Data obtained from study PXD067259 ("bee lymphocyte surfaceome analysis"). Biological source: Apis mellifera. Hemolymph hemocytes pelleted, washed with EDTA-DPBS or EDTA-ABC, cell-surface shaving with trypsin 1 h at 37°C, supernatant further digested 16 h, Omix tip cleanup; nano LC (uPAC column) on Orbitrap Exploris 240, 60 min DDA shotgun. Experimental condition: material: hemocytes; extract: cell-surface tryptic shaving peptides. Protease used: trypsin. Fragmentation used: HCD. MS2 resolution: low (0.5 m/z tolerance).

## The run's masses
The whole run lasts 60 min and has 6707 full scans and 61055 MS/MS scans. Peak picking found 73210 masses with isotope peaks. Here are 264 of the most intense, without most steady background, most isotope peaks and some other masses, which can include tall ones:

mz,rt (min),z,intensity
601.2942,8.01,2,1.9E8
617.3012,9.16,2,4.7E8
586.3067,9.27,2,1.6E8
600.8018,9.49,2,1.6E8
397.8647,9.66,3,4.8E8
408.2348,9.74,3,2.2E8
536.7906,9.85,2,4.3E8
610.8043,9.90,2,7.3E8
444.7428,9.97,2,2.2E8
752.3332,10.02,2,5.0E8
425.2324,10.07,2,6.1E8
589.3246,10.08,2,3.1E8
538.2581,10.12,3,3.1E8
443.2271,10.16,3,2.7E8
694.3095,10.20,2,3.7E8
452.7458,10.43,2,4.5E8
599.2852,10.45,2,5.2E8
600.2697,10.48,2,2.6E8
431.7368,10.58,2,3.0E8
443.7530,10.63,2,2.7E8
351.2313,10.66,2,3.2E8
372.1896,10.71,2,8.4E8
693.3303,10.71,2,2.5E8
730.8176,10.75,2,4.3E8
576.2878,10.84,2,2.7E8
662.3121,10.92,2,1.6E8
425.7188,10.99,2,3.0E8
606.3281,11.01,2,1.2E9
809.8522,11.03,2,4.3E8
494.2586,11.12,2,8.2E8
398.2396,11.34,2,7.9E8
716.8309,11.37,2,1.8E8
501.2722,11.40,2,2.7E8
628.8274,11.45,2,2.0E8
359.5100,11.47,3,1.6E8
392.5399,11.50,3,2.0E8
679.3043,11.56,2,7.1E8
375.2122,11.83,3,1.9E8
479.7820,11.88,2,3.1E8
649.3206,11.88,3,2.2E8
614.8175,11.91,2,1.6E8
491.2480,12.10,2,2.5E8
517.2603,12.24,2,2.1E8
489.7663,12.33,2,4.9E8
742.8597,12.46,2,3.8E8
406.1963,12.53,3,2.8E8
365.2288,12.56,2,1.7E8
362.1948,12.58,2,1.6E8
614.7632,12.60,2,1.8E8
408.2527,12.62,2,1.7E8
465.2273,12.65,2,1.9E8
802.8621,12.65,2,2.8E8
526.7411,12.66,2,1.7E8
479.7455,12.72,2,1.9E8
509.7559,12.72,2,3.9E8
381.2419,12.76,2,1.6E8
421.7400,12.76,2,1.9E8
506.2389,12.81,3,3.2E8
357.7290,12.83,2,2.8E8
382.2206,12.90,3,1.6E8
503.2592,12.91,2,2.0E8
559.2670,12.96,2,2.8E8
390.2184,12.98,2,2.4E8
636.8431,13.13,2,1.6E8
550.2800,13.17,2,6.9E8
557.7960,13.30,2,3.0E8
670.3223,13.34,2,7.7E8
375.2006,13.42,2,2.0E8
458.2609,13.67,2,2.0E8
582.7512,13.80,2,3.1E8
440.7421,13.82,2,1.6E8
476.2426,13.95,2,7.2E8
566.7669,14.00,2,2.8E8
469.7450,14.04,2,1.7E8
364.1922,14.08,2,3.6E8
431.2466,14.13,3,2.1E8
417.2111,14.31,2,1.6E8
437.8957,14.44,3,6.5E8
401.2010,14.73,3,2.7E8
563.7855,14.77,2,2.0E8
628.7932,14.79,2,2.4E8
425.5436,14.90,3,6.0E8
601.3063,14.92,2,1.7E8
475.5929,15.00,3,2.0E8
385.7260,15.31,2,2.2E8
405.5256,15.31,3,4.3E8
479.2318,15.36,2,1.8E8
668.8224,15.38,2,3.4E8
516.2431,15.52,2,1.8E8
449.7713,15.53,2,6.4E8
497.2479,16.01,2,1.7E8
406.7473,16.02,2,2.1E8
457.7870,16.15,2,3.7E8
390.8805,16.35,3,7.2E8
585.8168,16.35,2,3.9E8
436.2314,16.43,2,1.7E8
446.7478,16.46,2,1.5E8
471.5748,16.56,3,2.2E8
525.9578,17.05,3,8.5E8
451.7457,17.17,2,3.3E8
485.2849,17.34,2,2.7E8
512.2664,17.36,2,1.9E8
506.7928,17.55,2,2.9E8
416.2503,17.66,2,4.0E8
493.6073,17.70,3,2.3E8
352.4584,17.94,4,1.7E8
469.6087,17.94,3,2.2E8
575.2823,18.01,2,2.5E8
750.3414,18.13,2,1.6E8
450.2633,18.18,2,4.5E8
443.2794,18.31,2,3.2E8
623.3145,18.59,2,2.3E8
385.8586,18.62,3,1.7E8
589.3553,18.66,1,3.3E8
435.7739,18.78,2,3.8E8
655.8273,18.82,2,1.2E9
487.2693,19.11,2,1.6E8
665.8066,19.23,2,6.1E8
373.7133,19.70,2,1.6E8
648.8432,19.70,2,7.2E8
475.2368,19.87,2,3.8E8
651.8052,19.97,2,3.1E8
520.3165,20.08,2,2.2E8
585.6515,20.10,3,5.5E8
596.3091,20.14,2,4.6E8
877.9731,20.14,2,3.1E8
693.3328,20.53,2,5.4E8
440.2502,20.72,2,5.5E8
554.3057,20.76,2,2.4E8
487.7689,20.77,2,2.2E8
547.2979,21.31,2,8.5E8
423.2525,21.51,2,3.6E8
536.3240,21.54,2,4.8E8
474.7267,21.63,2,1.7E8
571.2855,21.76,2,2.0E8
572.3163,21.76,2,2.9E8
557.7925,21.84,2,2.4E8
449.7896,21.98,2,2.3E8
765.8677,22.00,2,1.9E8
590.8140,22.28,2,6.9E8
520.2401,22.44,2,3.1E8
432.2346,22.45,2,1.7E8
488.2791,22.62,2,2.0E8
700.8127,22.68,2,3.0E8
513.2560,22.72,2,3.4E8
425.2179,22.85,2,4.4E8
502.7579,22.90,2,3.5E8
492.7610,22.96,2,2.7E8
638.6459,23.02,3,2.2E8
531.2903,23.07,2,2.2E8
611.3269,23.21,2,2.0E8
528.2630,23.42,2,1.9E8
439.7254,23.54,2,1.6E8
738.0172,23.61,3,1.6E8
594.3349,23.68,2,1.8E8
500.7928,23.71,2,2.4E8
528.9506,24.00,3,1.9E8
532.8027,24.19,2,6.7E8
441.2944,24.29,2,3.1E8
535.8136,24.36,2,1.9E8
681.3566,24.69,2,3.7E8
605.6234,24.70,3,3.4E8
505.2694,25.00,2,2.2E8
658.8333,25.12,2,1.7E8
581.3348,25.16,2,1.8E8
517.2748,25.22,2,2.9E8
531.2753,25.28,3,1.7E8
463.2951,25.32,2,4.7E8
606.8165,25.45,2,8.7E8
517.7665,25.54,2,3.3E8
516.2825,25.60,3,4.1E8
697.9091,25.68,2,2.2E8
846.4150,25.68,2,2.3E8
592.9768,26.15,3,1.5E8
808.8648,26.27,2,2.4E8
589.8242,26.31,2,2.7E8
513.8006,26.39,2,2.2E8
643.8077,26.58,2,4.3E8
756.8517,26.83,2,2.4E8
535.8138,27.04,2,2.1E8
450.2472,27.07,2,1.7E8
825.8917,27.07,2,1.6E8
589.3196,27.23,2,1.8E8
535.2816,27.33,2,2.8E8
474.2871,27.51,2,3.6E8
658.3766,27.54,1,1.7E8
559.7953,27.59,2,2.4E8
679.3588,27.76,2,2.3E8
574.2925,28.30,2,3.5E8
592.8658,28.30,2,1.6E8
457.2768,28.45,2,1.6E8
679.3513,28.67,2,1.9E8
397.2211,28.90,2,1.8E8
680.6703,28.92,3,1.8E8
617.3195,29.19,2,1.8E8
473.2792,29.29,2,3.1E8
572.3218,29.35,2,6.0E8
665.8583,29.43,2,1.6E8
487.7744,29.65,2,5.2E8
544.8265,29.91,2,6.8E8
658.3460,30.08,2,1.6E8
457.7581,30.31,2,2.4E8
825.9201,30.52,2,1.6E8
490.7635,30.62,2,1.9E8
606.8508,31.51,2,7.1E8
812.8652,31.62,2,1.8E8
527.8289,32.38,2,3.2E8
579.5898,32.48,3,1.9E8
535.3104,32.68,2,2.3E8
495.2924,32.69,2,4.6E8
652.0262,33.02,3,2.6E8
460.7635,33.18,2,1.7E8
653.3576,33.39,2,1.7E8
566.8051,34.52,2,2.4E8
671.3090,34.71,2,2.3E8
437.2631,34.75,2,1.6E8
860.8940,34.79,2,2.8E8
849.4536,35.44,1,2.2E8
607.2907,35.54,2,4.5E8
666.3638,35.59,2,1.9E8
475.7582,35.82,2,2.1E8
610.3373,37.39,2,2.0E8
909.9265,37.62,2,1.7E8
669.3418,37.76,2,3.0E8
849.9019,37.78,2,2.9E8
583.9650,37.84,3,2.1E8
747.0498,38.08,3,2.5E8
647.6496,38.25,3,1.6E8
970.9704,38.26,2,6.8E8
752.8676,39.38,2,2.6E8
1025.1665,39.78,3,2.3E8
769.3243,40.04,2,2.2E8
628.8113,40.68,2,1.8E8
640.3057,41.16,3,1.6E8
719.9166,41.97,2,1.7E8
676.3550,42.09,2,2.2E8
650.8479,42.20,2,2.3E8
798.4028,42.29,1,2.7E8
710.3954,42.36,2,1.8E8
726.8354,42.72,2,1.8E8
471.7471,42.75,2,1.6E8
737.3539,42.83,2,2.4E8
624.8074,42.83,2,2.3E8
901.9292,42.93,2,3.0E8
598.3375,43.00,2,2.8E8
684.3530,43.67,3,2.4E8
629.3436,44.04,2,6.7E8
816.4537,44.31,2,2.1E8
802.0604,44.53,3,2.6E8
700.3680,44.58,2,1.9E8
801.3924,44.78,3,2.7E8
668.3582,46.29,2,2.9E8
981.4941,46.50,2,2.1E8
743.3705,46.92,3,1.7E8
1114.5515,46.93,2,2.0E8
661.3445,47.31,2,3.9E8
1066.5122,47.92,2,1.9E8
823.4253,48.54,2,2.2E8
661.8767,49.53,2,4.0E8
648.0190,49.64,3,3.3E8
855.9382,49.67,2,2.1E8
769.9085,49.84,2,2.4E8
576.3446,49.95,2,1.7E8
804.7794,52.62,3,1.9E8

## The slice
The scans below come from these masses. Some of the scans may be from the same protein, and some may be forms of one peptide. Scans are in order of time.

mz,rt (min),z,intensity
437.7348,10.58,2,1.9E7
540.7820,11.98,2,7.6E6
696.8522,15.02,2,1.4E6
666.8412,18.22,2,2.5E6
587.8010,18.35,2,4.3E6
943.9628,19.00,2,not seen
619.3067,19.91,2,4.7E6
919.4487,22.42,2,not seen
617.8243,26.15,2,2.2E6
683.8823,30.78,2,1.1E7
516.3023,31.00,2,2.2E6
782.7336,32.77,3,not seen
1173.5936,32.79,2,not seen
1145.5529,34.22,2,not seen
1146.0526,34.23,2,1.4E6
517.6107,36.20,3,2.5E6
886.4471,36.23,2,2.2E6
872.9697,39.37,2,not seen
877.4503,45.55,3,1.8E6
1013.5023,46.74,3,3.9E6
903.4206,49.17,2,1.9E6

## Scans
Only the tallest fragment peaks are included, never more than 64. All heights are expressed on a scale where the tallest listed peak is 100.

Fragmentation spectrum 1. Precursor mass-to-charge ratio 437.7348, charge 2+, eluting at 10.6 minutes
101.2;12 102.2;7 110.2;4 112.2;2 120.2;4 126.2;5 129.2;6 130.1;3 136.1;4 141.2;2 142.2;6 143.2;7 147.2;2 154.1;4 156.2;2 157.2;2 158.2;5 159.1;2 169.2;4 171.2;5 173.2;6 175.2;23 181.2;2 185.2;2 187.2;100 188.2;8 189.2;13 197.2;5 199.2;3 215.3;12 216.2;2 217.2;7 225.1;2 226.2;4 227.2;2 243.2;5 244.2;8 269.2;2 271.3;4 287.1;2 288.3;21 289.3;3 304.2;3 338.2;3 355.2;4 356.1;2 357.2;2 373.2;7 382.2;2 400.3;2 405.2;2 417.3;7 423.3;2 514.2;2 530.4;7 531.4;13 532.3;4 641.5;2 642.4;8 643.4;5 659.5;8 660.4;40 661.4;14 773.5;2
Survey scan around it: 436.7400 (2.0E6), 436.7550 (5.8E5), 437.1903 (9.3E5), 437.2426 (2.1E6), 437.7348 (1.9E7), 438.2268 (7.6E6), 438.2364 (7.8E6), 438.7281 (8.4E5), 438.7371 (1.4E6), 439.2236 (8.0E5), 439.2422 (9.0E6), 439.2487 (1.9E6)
Hits:
#1 TLENELR	uncertain
#2 TIENEIR	uncertain
Source protein: Golgin subfamily B member 1 isoform X1 (LOC724634, A0A7M7MX16)
Peak annotations, assuming the first:
mz,ion
158.2,y1-NH3
175.2,y1
187.2,a2
197.2,b2-H2O
215.3,b2
271.3,y2-NH3
288.3,y2
417.3,y3
531.4,y4
532.3,y4+i
642.4,y5-H2O
660.4,y5
661.4,y5+i
773.5,y6

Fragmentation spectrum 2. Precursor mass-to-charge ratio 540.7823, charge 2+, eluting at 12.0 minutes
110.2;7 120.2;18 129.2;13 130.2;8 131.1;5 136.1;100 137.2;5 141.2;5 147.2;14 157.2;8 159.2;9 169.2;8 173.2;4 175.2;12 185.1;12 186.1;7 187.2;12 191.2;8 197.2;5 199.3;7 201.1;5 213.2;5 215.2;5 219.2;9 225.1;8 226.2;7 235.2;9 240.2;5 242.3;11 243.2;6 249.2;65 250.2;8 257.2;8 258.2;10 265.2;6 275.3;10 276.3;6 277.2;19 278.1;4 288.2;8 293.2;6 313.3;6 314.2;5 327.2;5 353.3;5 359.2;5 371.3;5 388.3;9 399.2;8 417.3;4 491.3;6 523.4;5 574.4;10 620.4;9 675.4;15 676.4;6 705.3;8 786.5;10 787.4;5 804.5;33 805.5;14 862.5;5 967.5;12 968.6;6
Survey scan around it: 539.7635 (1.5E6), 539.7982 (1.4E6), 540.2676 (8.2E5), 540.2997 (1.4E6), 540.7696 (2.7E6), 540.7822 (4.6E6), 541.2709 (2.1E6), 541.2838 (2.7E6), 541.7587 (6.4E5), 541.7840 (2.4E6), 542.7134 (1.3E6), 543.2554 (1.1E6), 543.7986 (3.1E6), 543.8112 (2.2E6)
Hits:
#1 LYETGELQK	secure
Source protein: Glutaredoxin-2, mitochondrial (727309, A0A7M7GA31)
Peak annotations:
mz,ion
129.2,y1-H2O
136.1,Imm-Y
147.2,y1
249.2,a2
257.2,y2-H2O
258.2,y2-NH3
275.3,y2
277.2,b2
371.3,y3-NH3
388.3,y3 or b3-H2O
574.4,y5
675.4,y6
676.4,y6+i
786.5,y7-H2O
804.5,y7
805.5,y7+i
967.5,y8
968.6,y8+i

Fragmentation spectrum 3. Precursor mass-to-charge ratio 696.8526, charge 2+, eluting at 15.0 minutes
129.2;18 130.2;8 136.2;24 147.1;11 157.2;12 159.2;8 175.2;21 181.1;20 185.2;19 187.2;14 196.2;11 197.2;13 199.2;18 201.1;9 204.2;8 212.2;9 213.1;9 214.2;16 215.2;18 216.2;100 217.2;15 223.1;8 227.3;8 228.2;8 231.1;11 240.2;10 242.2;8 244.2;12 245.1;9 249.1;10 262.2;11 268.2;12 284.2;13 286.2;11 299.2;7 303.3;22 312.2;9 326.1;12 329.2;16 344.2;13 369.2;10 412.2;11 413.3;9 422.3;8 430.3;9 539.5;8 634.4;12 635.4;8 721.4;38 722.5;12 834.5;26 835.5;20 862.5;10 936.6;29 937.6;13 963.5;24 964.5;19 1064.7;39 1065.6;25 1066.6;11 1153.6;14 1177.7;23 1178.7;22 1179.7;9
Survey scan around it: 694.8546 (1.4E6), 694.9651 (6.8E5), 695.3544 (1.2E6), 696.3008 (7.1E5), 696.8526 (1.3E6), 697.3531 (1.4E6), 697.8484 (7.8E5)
Hits:
#1 SQLTELSTTEQR	secure
Source protein: Golgin subfamily B member 1 isoform X1 (LOC724634, A0A7M7MX16)
Peak annotations:
mz,ion
157.2,y1-H2O
175.2,y1
199.2,b2-NH3
216.2,b2
286.2,y2-NH3
303.3,y2
312.2,b3-NH3
329.2,b3
412.2,b4-H2O
430.3,b4
634.4,y5
721.4,y6
722.5,y6+i
834.5,y7
963.5,y8
1064.7,y9
1065.6,y9+i
1177.7,y10

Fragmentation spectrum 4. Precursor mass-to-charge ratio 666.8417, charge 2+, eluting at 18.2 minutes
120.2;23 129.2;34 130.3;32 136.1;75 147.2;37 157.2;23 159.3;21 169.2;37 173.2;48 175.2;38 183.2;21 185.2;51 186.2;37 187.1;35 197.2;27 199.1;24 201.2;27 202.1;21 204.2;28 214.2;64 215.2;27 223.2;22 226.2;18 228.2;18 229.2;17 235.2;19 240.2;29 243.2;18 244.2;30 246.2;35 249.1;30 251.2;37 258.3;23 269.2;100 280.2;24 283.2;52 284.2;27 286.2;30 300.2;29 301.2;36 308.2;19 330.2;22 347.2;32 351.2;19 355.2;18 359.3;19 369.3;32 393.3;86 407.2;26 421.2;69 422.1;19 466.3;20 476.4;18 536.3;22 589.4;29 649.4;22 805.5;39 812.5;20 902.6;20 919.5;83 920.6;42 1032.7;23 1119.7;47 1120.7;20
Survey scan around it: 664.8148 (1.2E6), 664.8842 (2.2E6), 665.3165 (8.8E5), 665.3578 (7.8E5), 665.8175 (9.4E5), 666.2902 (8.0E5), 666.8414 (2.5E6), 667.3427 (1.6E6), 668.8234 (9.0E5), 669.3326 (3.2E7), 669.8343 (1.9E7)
Hits:
#1 VNSLNSELEATR	secure
Source protein: Golgin subfamily B member 1 isoform X1 (LOC724634, A0A7M7MX16)
Peak annotations:
mz,ion
157.2,y1-H2O
175.2,y1
197.2,b2-NH3
214.2,b2
258.3,y2-H2O
283.2,b3-H2O
301.2,b3
330.2,y3-NH3
347.2,y3
476.4,y4
589.4,y5
805.5,y7
919.5,y8
920.6,y8+i
1032.7,y9
1119.7,y10
1120.7,y10+i

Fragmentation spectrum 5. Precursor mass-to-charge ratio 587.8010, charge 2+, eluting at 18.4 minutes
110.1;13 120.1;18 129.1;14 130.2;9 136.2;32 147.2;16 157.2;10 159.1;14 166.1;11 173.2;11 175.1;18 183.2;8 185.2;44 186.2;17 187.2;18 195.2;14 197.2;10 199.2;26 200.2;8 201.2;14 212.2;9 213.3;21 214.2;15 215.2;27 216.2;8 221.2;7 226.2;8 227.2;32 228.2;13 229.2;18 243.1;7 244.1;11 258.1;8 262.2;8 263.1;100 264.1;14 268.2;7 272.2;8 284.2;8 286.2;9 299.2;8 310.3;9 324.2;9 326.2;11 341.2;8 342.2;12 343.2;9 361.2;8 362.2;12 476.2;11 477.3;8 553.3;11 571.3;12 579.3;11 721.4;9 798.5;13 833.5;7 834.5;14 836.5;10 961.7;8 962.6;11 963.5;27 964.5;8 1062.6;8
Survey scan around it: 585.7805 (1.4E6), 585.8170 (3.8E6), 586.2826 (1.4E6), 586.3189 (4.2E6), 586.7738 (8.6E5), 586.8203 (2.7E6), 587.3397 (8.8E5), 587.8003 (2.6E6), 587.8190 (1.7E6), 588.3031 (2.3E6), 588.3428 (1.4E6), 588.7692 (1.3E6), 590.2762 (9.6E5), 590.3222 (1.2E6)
Hits:
#1 IVELEDSVDR	uncertain
Source protein: Golgin subfamily B member 1 isoform X1 (LOC724634, A0A7M7MX16), if the peptide is right
Peak annotations:
mz,ion
157.2,y1-H2O
175.1,y1
185.2,a2
195.2,b2-H2O
213.3,b2
272.2,y2-H2O
324.2,b3-H2O
342.2,b3
476.2,y4
833.5,y7
962.6,y8

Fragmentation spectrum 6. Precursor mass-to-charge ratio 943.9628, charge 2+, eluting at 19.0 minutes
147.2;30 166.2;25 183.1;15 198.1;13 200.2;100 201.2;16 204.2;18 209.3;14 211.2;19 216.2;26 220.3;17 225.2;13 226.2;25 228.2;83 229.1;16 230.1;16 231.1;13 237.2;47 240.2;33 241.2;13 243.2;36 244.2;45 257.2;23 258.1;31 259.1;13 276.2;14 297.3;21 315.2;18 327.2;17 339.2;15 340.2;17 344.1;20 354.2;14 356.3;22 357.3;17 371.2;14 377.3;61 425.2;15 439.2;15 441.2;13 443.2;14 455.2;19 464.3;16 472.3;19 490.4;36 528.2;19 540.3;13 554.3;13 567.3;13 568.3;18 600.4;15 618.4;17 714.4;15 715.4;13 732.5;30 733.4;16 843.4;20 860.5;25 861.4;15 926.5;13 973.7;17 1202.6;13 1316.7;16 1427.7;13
Hits:
#1 NLSQQNNDIQNQLTEK	secure
Source protein: Golgin subfamily B member 1 isoform X1 (LOC724634, A0A7M7MX16)
Peak annotations:
mz,ion
147.2,y1
200.2,a2
211.2,b2-NH3
228.2,b2
276.2,y2
297.3,b3-H2O
315.2,b3
377.3,y3
425.2,b4-H2O
443.2,b4
490.4,y4
554.3,b5-NH3
600.4,y5-H2O
618.4,y5
732.5,y6
733.4,y6+i
843.4,y7-NH3
860.5,y7
861.4,y7+i
973.7,y8
1202.6,y10
1316.7,y11

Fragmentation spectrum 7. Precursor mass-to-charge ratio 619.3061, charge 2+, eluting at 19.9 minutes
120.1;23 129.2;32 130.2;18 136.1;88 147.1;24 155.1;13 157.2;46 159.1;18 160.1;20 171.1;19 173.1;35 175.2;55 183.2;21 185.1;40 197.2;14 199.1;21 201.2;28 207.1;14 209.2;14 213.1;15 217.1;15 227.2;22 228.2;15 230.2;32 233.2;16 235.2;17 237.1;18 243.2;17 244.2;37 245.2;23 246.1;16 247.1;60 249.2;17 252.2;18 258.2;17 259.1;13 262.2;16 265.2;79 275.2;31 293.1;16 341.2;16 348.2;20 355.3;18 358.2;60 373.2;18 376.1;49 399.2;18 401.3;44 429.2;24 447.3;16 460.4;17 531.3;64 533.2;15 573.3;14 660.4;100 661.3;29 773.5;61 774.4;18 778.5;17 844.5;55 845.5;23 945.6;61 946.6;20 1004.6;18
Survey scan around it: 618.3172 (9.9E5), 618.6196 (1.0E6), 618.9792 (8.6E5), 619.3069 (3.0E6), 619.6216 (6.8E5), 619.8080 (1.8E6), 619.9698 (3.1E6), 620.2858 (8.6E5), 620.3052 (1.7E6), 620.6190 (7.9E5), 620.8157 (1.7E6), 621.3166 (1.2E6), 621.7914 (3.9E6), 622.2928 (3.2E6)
Hits:
#1 EYTAIELNER	secure
Source protein: Glutaredoxin-2, mitochondrial (727309, A0A7M7GA31)
Peak annotations:
mz,ion
136.1,Imm-Y
157.2,y1-H2O
175.2,y1
265.2,a2
275.2,b2-H2O
293.1,b2
376.1,b3-H2O
401.3,y3-NH3
447.3,b4-H2O
531.3,y4
660.4,y5
661.3,y5+i
773.5,y6
774.4,y6+i
844.5,y7
845.5,y7+i
945.6,y8
946.6,y8+i

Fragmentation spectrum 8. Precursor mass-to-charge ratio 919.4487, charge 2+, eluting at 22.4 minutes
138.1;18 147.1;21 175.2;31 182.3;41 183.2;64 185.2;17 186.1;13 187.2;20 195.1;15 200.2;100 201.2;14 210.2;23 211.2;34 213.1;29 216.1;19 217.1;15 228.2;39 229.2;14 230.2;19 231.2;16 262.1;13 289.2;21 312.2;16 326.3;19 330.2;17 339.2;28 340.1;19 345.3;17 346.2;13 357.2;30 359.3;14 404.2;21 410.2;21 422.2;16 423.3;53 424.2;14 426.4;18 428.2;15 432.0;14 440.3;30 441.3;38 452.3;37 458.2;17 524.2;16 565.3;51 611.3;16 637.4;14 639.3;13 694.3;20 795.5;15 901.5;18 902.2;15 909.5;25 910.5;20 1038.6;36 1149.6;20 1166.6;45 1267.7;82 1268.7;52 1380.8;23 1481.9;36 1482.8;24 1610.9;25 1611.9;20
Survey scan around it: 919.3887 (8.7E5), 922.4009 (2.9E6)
Hits:
#1 QVETLTQENTELYNR	secure
Source protein: Golgin subfamily B member 1 isoform X1 (LOC724634, A0A7M7MX16)
Peak annotations:
mz,ion
175.2,y1
200.2,a2
210.2,b2-H2O
211.2,b2-NH3
228.2,b2
289.2,y2
339.2,b3-H2O
357.2,b3
440.3,b4-H2O
441.3,b4-NH3
452.3,y3
458.2,b4
565.3,y4
694.3,y5
795.5,y6
901.5,a8
909.5,y7
1038.6,y8
1149.6,y9-NH3
1166.6,y9
1267.7,y10
1268.7,y10+i
1380.8,y11
1481.9,y12
1482.8,y12+i
1610.9,y13
1611.9,y13+i

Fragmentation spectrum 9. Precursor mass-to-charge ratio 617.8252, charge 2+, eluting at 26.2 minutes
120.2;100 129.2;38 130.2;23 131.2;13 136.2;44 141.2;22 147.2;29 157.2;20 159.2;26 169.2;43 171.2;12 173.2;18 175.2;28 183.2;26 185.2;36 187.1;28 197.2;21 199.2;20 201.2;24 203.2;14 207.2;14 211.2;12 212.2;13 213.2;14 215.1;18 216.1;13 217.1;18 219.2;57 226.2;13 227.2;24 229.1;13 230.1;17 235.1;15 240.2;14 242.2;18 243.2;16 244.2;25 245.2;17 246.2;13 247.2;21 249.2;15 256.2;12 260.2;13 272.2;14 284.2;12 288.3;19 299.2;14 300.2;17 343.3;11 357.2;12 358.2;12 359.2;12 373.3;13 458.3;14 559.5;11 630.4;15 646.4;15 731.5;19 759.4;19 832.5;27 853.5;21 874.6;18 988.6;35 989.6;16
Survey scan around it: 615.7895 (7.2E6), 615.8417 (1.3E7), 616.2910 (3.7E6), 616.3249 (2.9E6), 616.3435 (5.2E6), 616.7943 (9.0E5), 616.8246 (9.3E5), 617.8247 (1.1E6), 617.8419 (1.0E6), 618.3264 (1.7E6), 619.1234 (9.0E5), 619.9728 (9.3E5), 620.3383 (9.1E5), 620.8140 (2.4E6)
Hits:
#1 FVNDLQTELR	secure
Source protein: Golgin subfamily B member 1 isoform X1 (LOC724634, A0A7M7MX16)
Peak annotations:
mz,ion
157.2,y1-H2O
175.2,y1
219.2,a2
229.1,b2-H2O
247.2,b2
288.3,y2
343.3,b3-H2O
458.3,b4-H2O
646.4,y5
759.4,y6
874.6,y7
988.6,y8
989.6,y8+i

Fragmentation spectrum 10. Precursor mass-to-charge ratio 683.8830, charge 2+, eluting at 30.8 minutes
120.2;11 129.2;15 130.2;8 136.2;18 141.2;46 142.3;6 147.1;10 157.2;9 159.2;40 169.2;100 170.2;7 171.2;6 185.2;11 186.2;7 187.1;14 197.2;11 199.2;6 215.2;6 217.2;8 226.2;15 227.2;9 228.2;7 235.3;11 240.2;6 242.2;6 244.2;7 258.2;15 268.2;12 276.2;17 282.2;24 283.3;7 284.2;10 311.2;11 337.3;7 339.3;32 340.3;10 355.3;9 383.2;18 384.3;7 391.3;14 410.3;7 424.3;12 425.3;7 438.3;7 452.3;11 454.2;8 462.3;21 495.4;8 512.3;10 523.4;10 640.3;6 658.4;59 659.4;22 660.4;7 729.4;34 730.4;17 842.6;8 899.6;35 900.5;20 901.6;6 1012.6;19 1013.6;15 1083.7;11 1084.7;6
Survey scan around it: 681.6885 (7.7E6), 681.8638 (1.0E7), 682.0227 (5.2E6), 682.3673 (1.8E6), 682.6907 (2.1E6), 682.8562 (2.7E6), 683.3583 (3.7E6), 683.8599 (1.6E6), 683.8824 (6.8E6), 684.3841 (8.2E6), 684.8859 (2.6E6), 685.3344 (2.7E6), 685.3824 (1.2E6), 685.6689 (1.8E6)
Hits:
#1 SVPALGIAPVADEK	secure
Source protein: Longitudinals lacking protein, isoforms A/B/D/L isoform X1 (LOC725336, A0A7M7GUY0)
Peak annotations:
mz,ion
129.2,y1-H2O
147.1,y1
159.2,a2
169.2,b2-H2O
187.1,b2
258.2,y2-H2O
276.2,y2
284.2,b3
337.3,b4-H2O
355.3,b4
391.3,y3
462.3,y4
658.4,y6
659.4,y6+i
729.4,y7
730.4,y7+i
842.6,y8
899.6,y9
900.5,y9+i
1012.6,y10
1013.6,y10+i
1083.7,y11
1084.7,y11+i

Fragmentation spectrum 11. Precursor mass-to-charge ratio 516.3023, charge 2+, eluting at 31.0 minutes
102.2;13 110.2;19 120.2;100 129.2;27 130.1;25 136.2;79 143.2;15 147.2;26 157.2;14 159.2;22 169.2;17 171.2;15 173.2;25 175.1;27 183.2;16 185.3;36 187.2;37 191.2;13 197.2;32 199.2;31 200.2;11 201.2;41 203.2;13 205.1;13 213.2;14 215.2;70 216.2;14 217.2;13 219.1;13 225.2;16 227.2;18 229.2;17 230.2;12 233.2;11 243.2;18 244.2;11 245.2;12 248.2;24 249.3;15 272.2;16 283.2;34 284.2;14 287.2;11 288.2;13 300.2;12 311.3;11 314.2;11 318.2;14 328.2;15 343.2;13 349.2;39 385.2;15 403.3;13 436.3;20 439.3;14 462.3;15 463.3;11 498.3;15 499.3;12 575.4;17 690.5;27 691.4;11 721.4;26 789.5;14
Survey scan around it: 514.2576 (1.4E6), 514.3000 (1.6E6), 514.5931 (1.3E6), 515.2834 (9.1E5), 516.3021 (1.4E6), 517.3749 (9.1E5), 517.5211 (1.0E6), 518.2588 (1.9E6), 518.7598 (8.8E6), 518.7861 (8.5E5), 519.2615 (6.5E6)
Hits:
#1 ELVDLITTK	secure
Source protein: Golgin subfamily B member 1 isoform X1 (LOC724634, A0A7M7MX16)
Peak annotations:
mz,ion
102.2,a1
129.2,y1-H2O
147.2,y1
215.2,a2
225.2,b2-H2O
243.2,b2
248.2,y2
288.2,y5^2
314.2,a3
349.2,y3
439.3,b4-H2O
462.3,y4
575.4,y5
690.5,y6
691.4,y6+i
789.5,y7

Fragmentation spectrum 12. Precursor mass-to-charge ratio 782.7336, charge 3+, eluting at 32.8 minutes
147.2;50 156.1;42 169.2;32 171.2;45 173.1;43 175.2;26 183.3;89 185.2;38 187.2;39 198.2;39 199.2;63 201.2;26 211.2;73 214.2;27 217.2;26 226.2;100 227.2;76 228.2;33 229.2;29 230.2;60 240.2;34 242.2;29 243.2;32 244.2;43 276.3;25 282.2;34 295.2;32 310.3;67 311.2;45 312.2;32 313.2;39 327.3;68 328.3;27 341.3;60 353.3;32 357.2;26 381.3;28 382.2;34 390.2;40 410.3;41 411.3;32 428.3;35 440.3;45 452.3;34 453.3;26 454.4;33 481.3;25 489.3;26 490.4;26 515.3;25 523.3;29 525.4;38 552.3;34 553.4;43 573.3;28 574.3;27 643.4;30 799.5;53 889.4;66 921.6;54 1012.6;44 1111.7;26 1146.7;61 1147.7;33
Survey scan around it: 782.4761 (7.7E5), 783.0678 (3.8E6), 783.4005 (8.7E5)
Hits:
#1 VVPQTTSQMDIPQSSSGLTIEK	probable
Source protein: Longitudinals lacking protein, isoforms A/B/D/L isoform X1 (LOC725336, A0A7M7GUY0)
Peak annotations:
mz,ion
147.2,y1
171.2,a2
199.2,b2
276.3,y2
357.2,b7^2
490.4,y4
525.4,b5
921.6,y9
1146.7,y11
1147.7,y11+i

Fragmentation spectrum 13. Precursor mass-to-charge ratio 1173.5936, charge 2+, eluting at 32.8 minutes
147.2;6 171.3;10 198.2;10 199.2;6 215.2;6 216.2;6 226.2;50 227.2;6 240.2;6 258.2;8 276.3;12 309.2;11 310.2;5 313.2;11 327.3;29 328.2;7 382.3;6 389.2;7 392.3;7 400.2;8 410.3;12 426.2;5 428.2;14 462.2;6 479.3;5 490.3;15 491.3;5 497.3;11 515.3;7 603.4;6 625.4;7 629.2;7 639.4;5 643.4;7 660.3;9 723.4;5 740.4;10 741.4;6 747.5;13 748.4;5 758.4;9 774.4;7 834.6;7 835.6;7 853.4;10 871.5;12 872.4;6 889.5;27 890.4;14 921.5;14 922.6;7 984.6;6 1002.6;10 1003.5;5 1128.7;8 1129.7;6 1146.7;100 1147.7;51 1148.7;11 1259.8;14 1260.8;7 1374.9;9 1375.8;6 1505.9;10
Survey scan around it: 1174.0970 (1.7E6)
The same neutral mass as scan 12, in a different charge state and at about the same time. The peaks in common include that scan's y1, y2, y4, y9 and y11.
Hits:
#1 VVPQTTSQMDIPQSSSGLTIEK	probable
Source protein: Longitudinals lacking protein, isoforms A/B/D/L isoform X1 (LOC725336, A0A7M7GUY0)
Peak annotations:
mz,ion
147.2,y1
171.3,a2
258.2,y2-H2O
276.3,y2
389.2,y3
490.3,y4
491.3,y4+i
497.3,a5
603.4,y5
643.4,y6-NH3
660.3,y6
747.5,y7
748.4,y7+i
834.6,y8
921.5,y9
922.6,y9+i
1128.7,y11-H2O
1146.7,y11
1147.7,y11+i
1259.8,y12
1260.8,y12+i
1374.9,y13
1375.8,y13+i
1505.9,y14

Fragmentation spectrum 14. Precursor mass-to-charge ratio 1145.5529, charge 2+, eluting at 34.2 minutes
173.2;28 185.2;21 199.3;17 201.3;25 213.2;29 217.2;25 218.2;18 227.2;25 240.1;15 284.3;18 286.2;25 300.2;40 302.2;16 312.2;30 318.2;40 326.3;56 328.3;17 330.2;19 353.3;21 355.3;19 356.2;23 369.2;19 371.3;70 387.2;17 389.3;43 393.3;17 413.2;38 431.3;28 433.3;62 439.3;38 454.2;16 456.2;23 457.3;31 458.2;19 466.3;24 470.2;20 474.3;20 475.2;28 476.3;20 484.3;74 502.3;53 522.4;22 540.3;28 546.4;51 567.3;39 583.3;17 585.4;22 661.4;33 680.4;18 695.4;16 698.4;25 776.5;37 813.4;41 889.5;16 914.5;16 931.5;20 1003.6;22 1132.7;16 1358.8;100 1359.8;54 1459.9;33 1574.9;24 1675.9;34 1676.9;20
Hits:
#1 ISETALTDTPEENIDDISQAK	secure
Source protein: Golgin subfamily B member 1 isoform X1 (LOC724634, A0A7M7MX16)
Peak annotations:
mz,ion
173.2,a2
201.3,b2
302.2,a3
312.2,b3-H2O
328.3,y3-H2O
330.2,b3
431.3,b4
433.3,y4
474.3,a5
484.3,b5-H2O
502.3,b5
546.4,y5
661.4,y6
698.4,b7-H2O
776.5,y7
889.5,y8
914.5,b9-H2O
1003.6,y9
1132.7,y10
1358.8,y12
1359.8,y12+i
1459.9,y13
1574.9,y14
1675.9,y15
1676.9,y15+i

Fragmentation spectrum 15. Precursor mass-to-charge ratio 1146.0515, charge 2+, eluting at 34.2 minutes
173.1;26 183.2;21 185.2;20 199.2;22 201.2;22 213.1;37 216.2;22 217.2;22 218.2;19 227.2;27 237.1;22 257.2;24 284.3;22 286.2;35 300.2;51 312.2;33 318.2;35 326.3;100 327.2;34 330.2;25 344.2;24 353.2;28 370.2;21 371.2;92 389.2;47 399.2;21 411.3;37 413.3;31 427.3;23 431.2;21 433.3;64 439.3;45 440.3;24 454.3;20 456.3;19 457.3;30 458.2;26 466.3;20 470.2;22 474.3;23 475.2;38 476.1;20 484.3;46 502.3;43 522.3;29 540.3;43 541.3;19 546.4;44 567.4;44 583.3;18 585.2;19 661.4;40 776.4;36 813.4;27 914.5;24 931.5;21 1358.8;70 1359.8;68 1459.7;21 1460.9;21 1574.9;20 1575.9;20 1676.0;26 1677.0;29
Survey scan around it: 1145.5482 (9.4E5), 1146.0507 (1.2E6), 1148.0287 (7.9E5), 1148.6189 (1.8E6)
Hits:
#1 ISETALTDTPEENIDDISQAK as its M+1 isotope	secure
Source protein: Golgin subfamily B member 1 isoform X1 (LOC724634, A0A7M7MX16)
Peak annotations:
mz,ion
173.1,a2
183.2,b2-H2O
201.2,b2
218.2,y2
312.2,b3-H2O
330.2,b3
413.3,b4-H2O
431.2,b4
433.3,y4
474.3,a5
484.3,b5-H2O
502.3,b5
546.4,y5
661.4,y6
776.4,y7
813.4,b8-H2O
914.5,b9-H2O
1358.8,y12
1359.8,y12+i
1459.7,y13
1460.9,y13+i
1574.9,y14
1575.9,y14+i
1676.0,y15
1677.0,y15+i

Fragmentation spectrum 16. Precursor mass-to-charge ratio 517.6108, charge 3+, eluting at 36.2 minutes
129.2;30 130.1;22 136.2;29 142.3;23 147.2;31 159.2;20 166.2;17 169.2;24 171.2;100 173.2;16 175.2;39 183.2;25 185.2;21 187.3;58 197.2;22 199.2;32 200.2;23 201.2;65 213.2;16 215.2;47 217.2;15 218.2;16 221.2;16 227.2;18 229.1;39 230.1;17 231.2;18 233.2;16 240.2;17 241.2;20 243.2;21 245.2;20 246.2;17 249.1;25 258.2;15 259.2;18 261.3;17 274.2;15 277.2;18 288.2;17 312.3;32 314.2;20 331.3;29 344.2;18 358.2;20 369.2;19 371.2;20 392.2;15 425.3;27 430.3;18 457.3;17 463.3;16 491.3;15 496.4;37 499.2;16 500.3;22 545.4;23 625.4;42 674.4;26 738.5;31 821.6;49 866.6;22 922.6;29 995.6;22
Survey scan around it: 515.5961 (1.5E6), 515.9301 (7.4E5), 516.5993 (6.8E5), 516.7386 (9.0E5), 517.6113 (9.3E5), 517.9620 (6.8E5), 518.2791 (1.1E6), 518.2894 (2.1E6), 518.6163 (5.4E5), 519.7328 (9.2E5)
Hits:
#1 VVDLEEQLEAIHR	secure
Source protein: Golgin subfamily B member 1 isoform X1 (LOC724634, A0A7M7MX16)
Peak annotations:
mz,ion
171.2,a2
175.2,y1
199.2,b2
213.2,y3^2
312.3,y2
314.2,b3
425.3,y3
496.4,y4
625.4,y5
738.5,y6
866.6,y7
995.6,y8

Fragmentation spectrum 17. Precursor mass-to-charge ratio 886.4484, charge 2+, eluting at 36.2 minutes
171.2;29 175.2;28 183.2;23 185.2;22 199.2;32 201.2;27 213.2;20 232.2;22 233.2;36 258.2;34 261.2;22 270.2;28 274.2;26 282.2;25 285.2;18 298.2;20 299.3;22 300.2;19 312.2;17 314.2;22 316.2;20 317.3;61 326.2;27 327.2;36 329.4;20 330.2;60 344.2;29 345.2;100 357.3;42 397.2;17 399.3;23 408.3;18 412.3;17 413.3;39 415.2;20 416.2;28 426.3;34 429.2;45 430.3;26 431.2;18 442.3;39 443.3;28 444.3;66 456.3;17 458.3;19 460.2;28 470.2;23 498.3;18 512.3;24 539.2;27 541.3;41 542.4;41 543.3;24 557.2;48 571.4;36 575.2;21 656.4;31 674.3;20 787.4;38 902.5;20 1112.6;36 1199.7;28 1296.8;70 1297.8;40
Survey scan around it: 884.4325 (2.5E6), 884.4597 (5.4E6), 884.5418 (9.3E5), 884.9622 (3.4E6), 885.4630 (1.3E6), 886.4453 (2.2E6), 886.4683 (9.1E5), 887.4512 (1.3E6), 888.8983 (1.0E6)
Hits:
#1 IFGSAPSPLDSEPLADR	secure
Source protein: Golgin subfamily B member 1 isoform X1 (LOC724634, A0A7M7MX16)
Peak annotations:
mz,ion
175.2,y1
233.2,a2
261.2,b2
344.2,y3-NH3
456.3,y4-H2O
458.3,b5-H2O
557.2,y10^2
571.4,y5
787.4,y7
902.5,y8
1112.6,y10
1199.7,y11
1296.8,y12
1297.8,y12+i

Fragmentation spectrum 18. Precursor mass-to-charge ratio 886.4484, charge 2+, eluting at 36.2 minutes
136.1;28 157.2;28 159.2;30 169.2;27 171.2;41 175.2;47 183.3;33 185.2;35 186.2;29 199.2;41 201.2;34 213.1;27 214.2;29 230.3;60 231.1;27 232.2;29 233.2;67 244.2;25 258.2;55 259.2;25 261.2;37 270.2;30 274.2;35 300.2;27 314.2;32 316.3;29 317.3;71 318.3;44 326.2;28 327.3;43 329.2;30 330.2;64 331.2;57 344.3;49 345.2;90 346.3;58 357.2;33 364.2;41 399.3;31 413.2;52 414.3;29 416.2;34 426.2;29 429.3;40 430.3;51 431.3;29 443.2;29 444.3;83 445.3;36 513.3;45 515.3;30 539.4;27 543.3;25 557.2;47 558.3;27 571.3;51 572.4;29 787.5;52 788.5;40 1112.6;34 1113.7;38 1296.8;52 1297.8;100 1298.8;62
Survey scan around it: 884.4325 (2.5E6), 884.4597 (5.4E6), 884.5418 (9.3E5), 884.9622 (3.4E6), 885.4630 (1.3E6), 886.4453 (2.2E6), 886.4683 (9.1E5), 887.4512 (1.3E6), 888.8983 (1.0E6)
Same precursor as scan 17 and at about the same time. Shared peaks include that scan's b2, y1, y5, y7, y10 and y12.
Hits:
#1 IFGSAPSPLDSEPLADR	probable
Source protein: Golgin subfamily B member 1 isoform X1 (LOC724634, A0A7M7MX16)
Peak annotations:
mz,ion
157.2,y1-H2O
175.2,y1
233.2,a2
244.2,b2-NH3
261.2,b2
300.2,b3-H2O
571.3,y5
787.5,y7
1112.6,y10
1296.8,y12

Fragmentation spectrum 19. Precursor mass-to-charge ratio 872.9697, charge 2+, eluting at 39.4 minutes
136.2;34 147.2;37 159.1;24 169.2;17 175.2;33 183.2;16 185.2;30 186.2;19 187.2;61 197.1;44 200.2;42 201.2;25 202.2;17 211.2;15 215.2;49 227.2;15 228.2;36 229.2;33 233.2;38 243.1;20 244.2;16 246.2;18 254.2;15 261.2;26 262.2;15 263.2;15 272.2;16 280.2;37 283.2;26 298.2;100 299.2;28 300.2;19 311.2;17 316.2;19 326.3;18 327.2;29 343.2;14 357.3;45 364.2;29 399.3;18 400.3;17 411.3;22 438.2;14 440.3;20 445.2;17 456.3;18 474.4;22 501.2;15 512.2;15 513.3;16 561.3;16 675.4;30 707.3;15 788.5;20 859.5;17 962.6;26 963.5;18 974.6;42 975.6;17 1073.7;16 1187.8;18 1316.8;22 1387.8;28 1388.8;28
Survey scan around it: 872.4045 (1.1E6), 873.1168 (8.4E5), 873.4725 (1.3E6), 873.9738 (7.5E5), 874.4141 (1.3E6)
Hits:
#1 ITTLENVDALNSDLVK	secure
Source protein: Golgin subfamily B member 1 isoform X1 (LOC724634, A0A7M7MX16)
Peak annotations:
mz,ion
147.2,y1
187.2,a2
197.1,b2-H2O
215.2,b2
228.2,y2-H2O
246.2,y2
298.2,b3-H2O
316.2,b3
411.3,b4-H2O
456.3,y4-H2O
474.4,y4
561.3,y5
675.4,y6
788.5,y7
859.5,y8
974.6,y9
975.6,y9+i
1073.7,y10
1187.8,y11
1316.8,y12

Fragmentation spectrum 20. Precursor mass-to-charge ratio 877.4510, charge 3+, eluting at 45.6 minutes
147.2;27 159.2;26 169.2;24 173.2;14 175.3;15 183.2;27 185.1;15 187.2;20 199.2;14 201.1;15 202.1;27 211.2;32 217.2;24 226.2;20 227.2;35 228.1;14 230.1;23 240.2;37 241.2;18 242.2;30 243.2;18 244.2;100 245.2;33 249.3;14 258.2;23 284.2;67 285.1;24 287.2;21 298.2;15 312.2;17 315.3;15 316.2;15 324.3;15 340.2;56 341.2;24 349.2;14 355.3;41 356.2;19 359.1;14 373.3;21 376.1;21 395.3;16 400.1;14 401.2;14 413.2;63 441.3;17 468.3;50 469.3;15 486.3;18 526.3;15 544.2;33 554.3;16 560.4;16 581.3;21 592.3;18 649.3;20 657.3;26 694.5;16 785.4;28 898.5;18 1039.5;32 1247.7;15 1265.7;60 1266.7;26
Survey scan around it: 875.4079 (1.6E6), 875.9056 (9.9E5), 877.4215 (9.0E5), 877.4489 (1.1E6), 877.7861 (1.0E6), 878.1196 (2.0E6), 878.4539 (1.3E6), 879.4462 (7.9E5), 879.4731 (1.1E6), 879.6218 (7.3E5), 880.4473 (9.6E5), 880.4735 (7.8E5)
Hits:
#1 PADEMLQLPLEKPEPNDNLIEPK	secure
Source protein: Longitudinals lacking protein, isoforms A/B/D/L isoform X1 (LOC725336, A0A7M7GUY0)
Peak annotations:
mz,ion
147.2,y1
169.2,b2
187.2,y3^2
226.2,y2-H2O
227.2,y2-NH3
244.2,y2
284.2,b3
355.3,y3-H2O
373.3,y3
395.3,b4-H2O
413.2,b4
486.3,y4
526.3,b5-H2O
544.2,b5
657.3,b6
785.4,b7
898.5,b8
1039.5,y9
1247.7,y11-H2O
1265.7,y11
1266.7,y11+i

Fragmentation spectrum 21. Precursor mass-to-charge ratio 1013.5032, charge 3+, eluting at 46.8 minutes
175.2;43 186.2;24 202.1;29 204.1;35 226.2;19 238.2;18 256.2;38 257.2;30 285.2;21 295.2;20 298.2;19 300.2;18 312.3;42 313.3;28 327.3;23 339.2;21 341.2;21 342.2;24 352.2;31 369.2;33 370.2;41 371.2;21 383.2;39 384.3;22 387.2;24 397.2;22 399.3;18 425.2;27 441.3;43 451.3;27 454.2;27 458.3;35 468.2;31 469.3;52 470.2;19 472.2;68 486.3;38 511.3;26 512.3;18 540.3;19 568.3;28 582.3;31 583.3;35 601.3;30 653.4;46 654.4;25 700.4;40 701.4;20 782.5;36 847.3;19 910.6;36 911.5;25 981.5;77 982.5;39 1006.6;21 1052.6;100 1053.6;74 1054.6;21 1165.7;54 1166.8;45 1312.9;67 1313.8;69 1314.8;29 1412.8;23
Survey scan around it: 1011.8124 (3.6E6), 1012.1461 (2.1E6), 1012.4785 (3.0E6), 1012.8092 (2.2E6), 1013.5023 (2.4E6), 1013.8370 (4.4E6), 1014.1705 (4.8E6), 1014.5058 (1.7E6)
Hits:
#1 SNAGGVVGSVAGAPGTTDEVFLAAQEAAQAHR	secure
Source protein: Longitudinals lacking protein, isoforms A/B/D/L isoform X1 (LOC725336, A0A7M7GUY0)
Peak annotations:
mz,ion
175.2,y1
202.1,b2
256.2,b3-NH3 or y4^2
295.2,y2-NH3
312.3,y2
327.3,y6^2
369.2,b5-H2O
370.2,b5-NH3
383.2,y3
387.2,b5
469.3,b6-NH3
470.2,b6-NH3+i
486.3,b6
511.3,y4
568.3,b7-NH3
582.3,y5
653.4,y6
654.4,y6+i
782.5,y7
910.6,y8
911.5,y8+i
981.5,y9
982.5,y9+i
1006.6,y19^2
1052.6,y10
1053.6,y10+i
1165.7,y11
1166.8,y11+i
1312.9,y12
1313.8,y12+i

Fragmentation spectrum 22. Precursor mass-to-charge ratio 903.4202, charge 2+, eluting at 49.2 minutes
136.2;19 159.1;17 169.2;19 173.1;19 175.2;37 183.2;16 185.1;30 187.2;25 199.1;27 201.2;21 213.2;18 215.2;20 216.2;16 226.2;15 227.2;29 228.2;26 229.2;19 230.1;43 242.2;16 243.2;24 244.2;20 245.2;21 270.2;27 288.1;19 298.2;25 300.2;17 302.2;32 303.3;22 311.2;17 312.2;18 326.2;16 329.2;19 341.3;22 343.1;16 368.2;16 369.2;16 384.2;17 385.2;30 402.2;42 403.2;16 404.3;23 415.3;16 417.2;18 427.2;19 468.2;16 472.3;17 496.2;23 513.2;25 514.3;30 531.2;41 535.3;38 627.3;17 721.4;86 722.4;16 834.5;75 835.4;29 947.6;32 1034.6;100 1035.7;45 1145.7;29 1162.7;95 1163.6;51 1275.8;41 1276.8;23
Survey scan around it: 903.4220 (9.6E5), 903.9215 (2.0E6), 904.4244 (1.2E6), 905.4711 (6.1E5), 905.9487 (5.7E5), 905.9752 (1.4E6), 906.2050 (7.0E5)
Hits:
#1 NDGDEIQSILGEMTGAR	secure
Source protein: Glutaredoxin-2, mitochondrial (727309, A0A7M7GA31)
Peak annotations:
mz,ion
175.2,y1
213.2,b2-NH3
230.1,b2
270.2,b3-NH3
303.3,y3
384.2,b4-H2O
385.2,b4-NH3
402.2,b4
403.2,b4+i
404.3,y4
513.2,b5-H2O
514.3,b5-NH3
531.2,b5
535.3,y5
627.3,b6-NH3
721.4,y7
722.4,y7+i
834.5,y8
835.4,y8+i
947.6,y9
1034.6,y10
1035.7,y10+i
1145.7,y11-NH3
1162.7,y11
1163.6,y11+i
1275.8,y12
1276.8,y12+i

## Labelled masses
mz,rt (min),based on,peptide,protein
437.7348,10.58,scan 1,TLENELR (I or L uncertain),Golgin subfamily B member 1 isoform X1 (A0A7M7MX16)
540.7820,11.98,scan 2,LYETGELQK,"Glutaredoxin-2, mitochondrial (A0A7M7GA31)"
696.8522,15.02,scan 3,SQLTELSTTEQR,Golgin subfamily B member 1 isoform X1 (A0A7M7MX16)
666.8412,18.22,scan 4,VNSLNSELEATR,Golgin subfamily B member 1 isoform X1 (A0A7M7MX16)
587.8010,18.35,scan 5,IVELEDSVDR (uncertain),"Golgin subfamily B member 1 isoform X1 (A0A7M7MX16), if the peptide is right"
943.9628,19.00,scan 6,NLSQQNNDIQNQLTEK,Golgin subfamily B member 1 isoform X1 (A0A7M7MX16)
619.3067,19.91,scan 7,EYTAIELNER,"Glutaredoxin-2, mitochondrial (A0A7M7GA31)"
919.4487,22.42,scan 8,QVETLTQENTELYNR,Golgin subfamily B member 1 isoform X1 (A0A7M7MX16)
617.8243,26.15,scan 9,FVNDLQTELR,Golgin subfamily B member 1 isoform X1 (A0A7M7MX16)
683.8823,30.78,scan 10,SVPALGIAPVADEK,"Longitudinals lacking protein, isoforms A/B/D/L isoform X1 (A0A7M7GUY0)"
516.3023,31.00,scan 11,ELVDLITTK,Golgin subfamily B member 1 isoform X1 (A0A7M7MX16)
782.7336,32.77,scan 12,VVPQTTSQMDIPQSSSGLTIEK,"Longitudinals lacking protein, isoforms A/B/D/L isoform X1 (A0A7M7GUY0)"
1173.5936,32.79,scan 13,VVPQTTSQMDIPQSSSGLTIEK,"Longitudinals lacking protein, isoforms A/B/D/L isoform X1 (A0A7M7GUY0)"
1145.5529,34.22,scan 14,ISETALTDTPEENIDDISQAK,Golgin subfamily B member 1 isoform X1 (A0A7M7MX16)
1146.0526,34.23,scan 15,ISETALTDTPEENIDDISQAK as its M+1 isotope,Golgin subfamily B member 1 isoform X1 (A0A7M7MX16)
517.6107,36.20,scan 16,VVDLEEQLEAIHR,Golgin subfamily B member 1 isoform X1 (A0A7M7MX16)
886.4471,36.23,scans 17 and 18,IFGSAPSPLDSEPLADR,Golgin subfamily B member 1 isoform X1 (A0A7M7MX16)
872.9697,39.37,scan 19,ITTLENVDALNSDLVK,Golgin subfamily B member 1 isoform X1 (A0A7M7MX16)
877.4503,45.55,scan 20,PADEMLQLPLEKPEPNDNLIEPK,"Longitudinals lacking protein, isoforms A/B/D/L isoform X1 (A0A7M7GUY0)"
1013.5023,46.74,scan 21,SNAGGVVGSVAGAPGTTDEVFLAAQEAAQAHR,"Longitudinals lacking protein, isoforms A/B/D/L isoform X1 (A0A7M7GUY0)"
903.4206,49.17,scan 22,NDGDEIQSILGEMTGAR,"Glutaredoxin-2, mitochondrial (A0A7M7GA31)"

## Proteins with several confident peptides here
- Scans 1, 3, 4, 6, 8, 9, 11, 14, 15, 16, 17, 18 and 19: 11 peptides of Golgin subfamily B member 1 isoform X1 (LOC724634, A0A7M7MX16). These scans cover residues 101-121, 674-686, 707-721, 1153-1159, 1376-1391, 1394-1402, 1436-1445, 1902-1917, 2026-2042, 2975-2986 and 3303-3314 of its 3636 residues. Scan 5 may belong here too.
- Scans 2, 7 and 22: 3 peptides of Glutaredoxin-2, mitochondrial (727309, A0A7M7GA31). These scans cover residues 50-76 and 97-105 of its 107 residues.
- Scans 10, 12, 13, 20 and 21: 4 peptides of Longitudinals lacking protein, isoforms A/B/D/L isoform X1 (LOC725336, A0A7M7GUY0). These scans cover residues 133-154, 227-240, 261-283 and 339-370 of its 820 residues.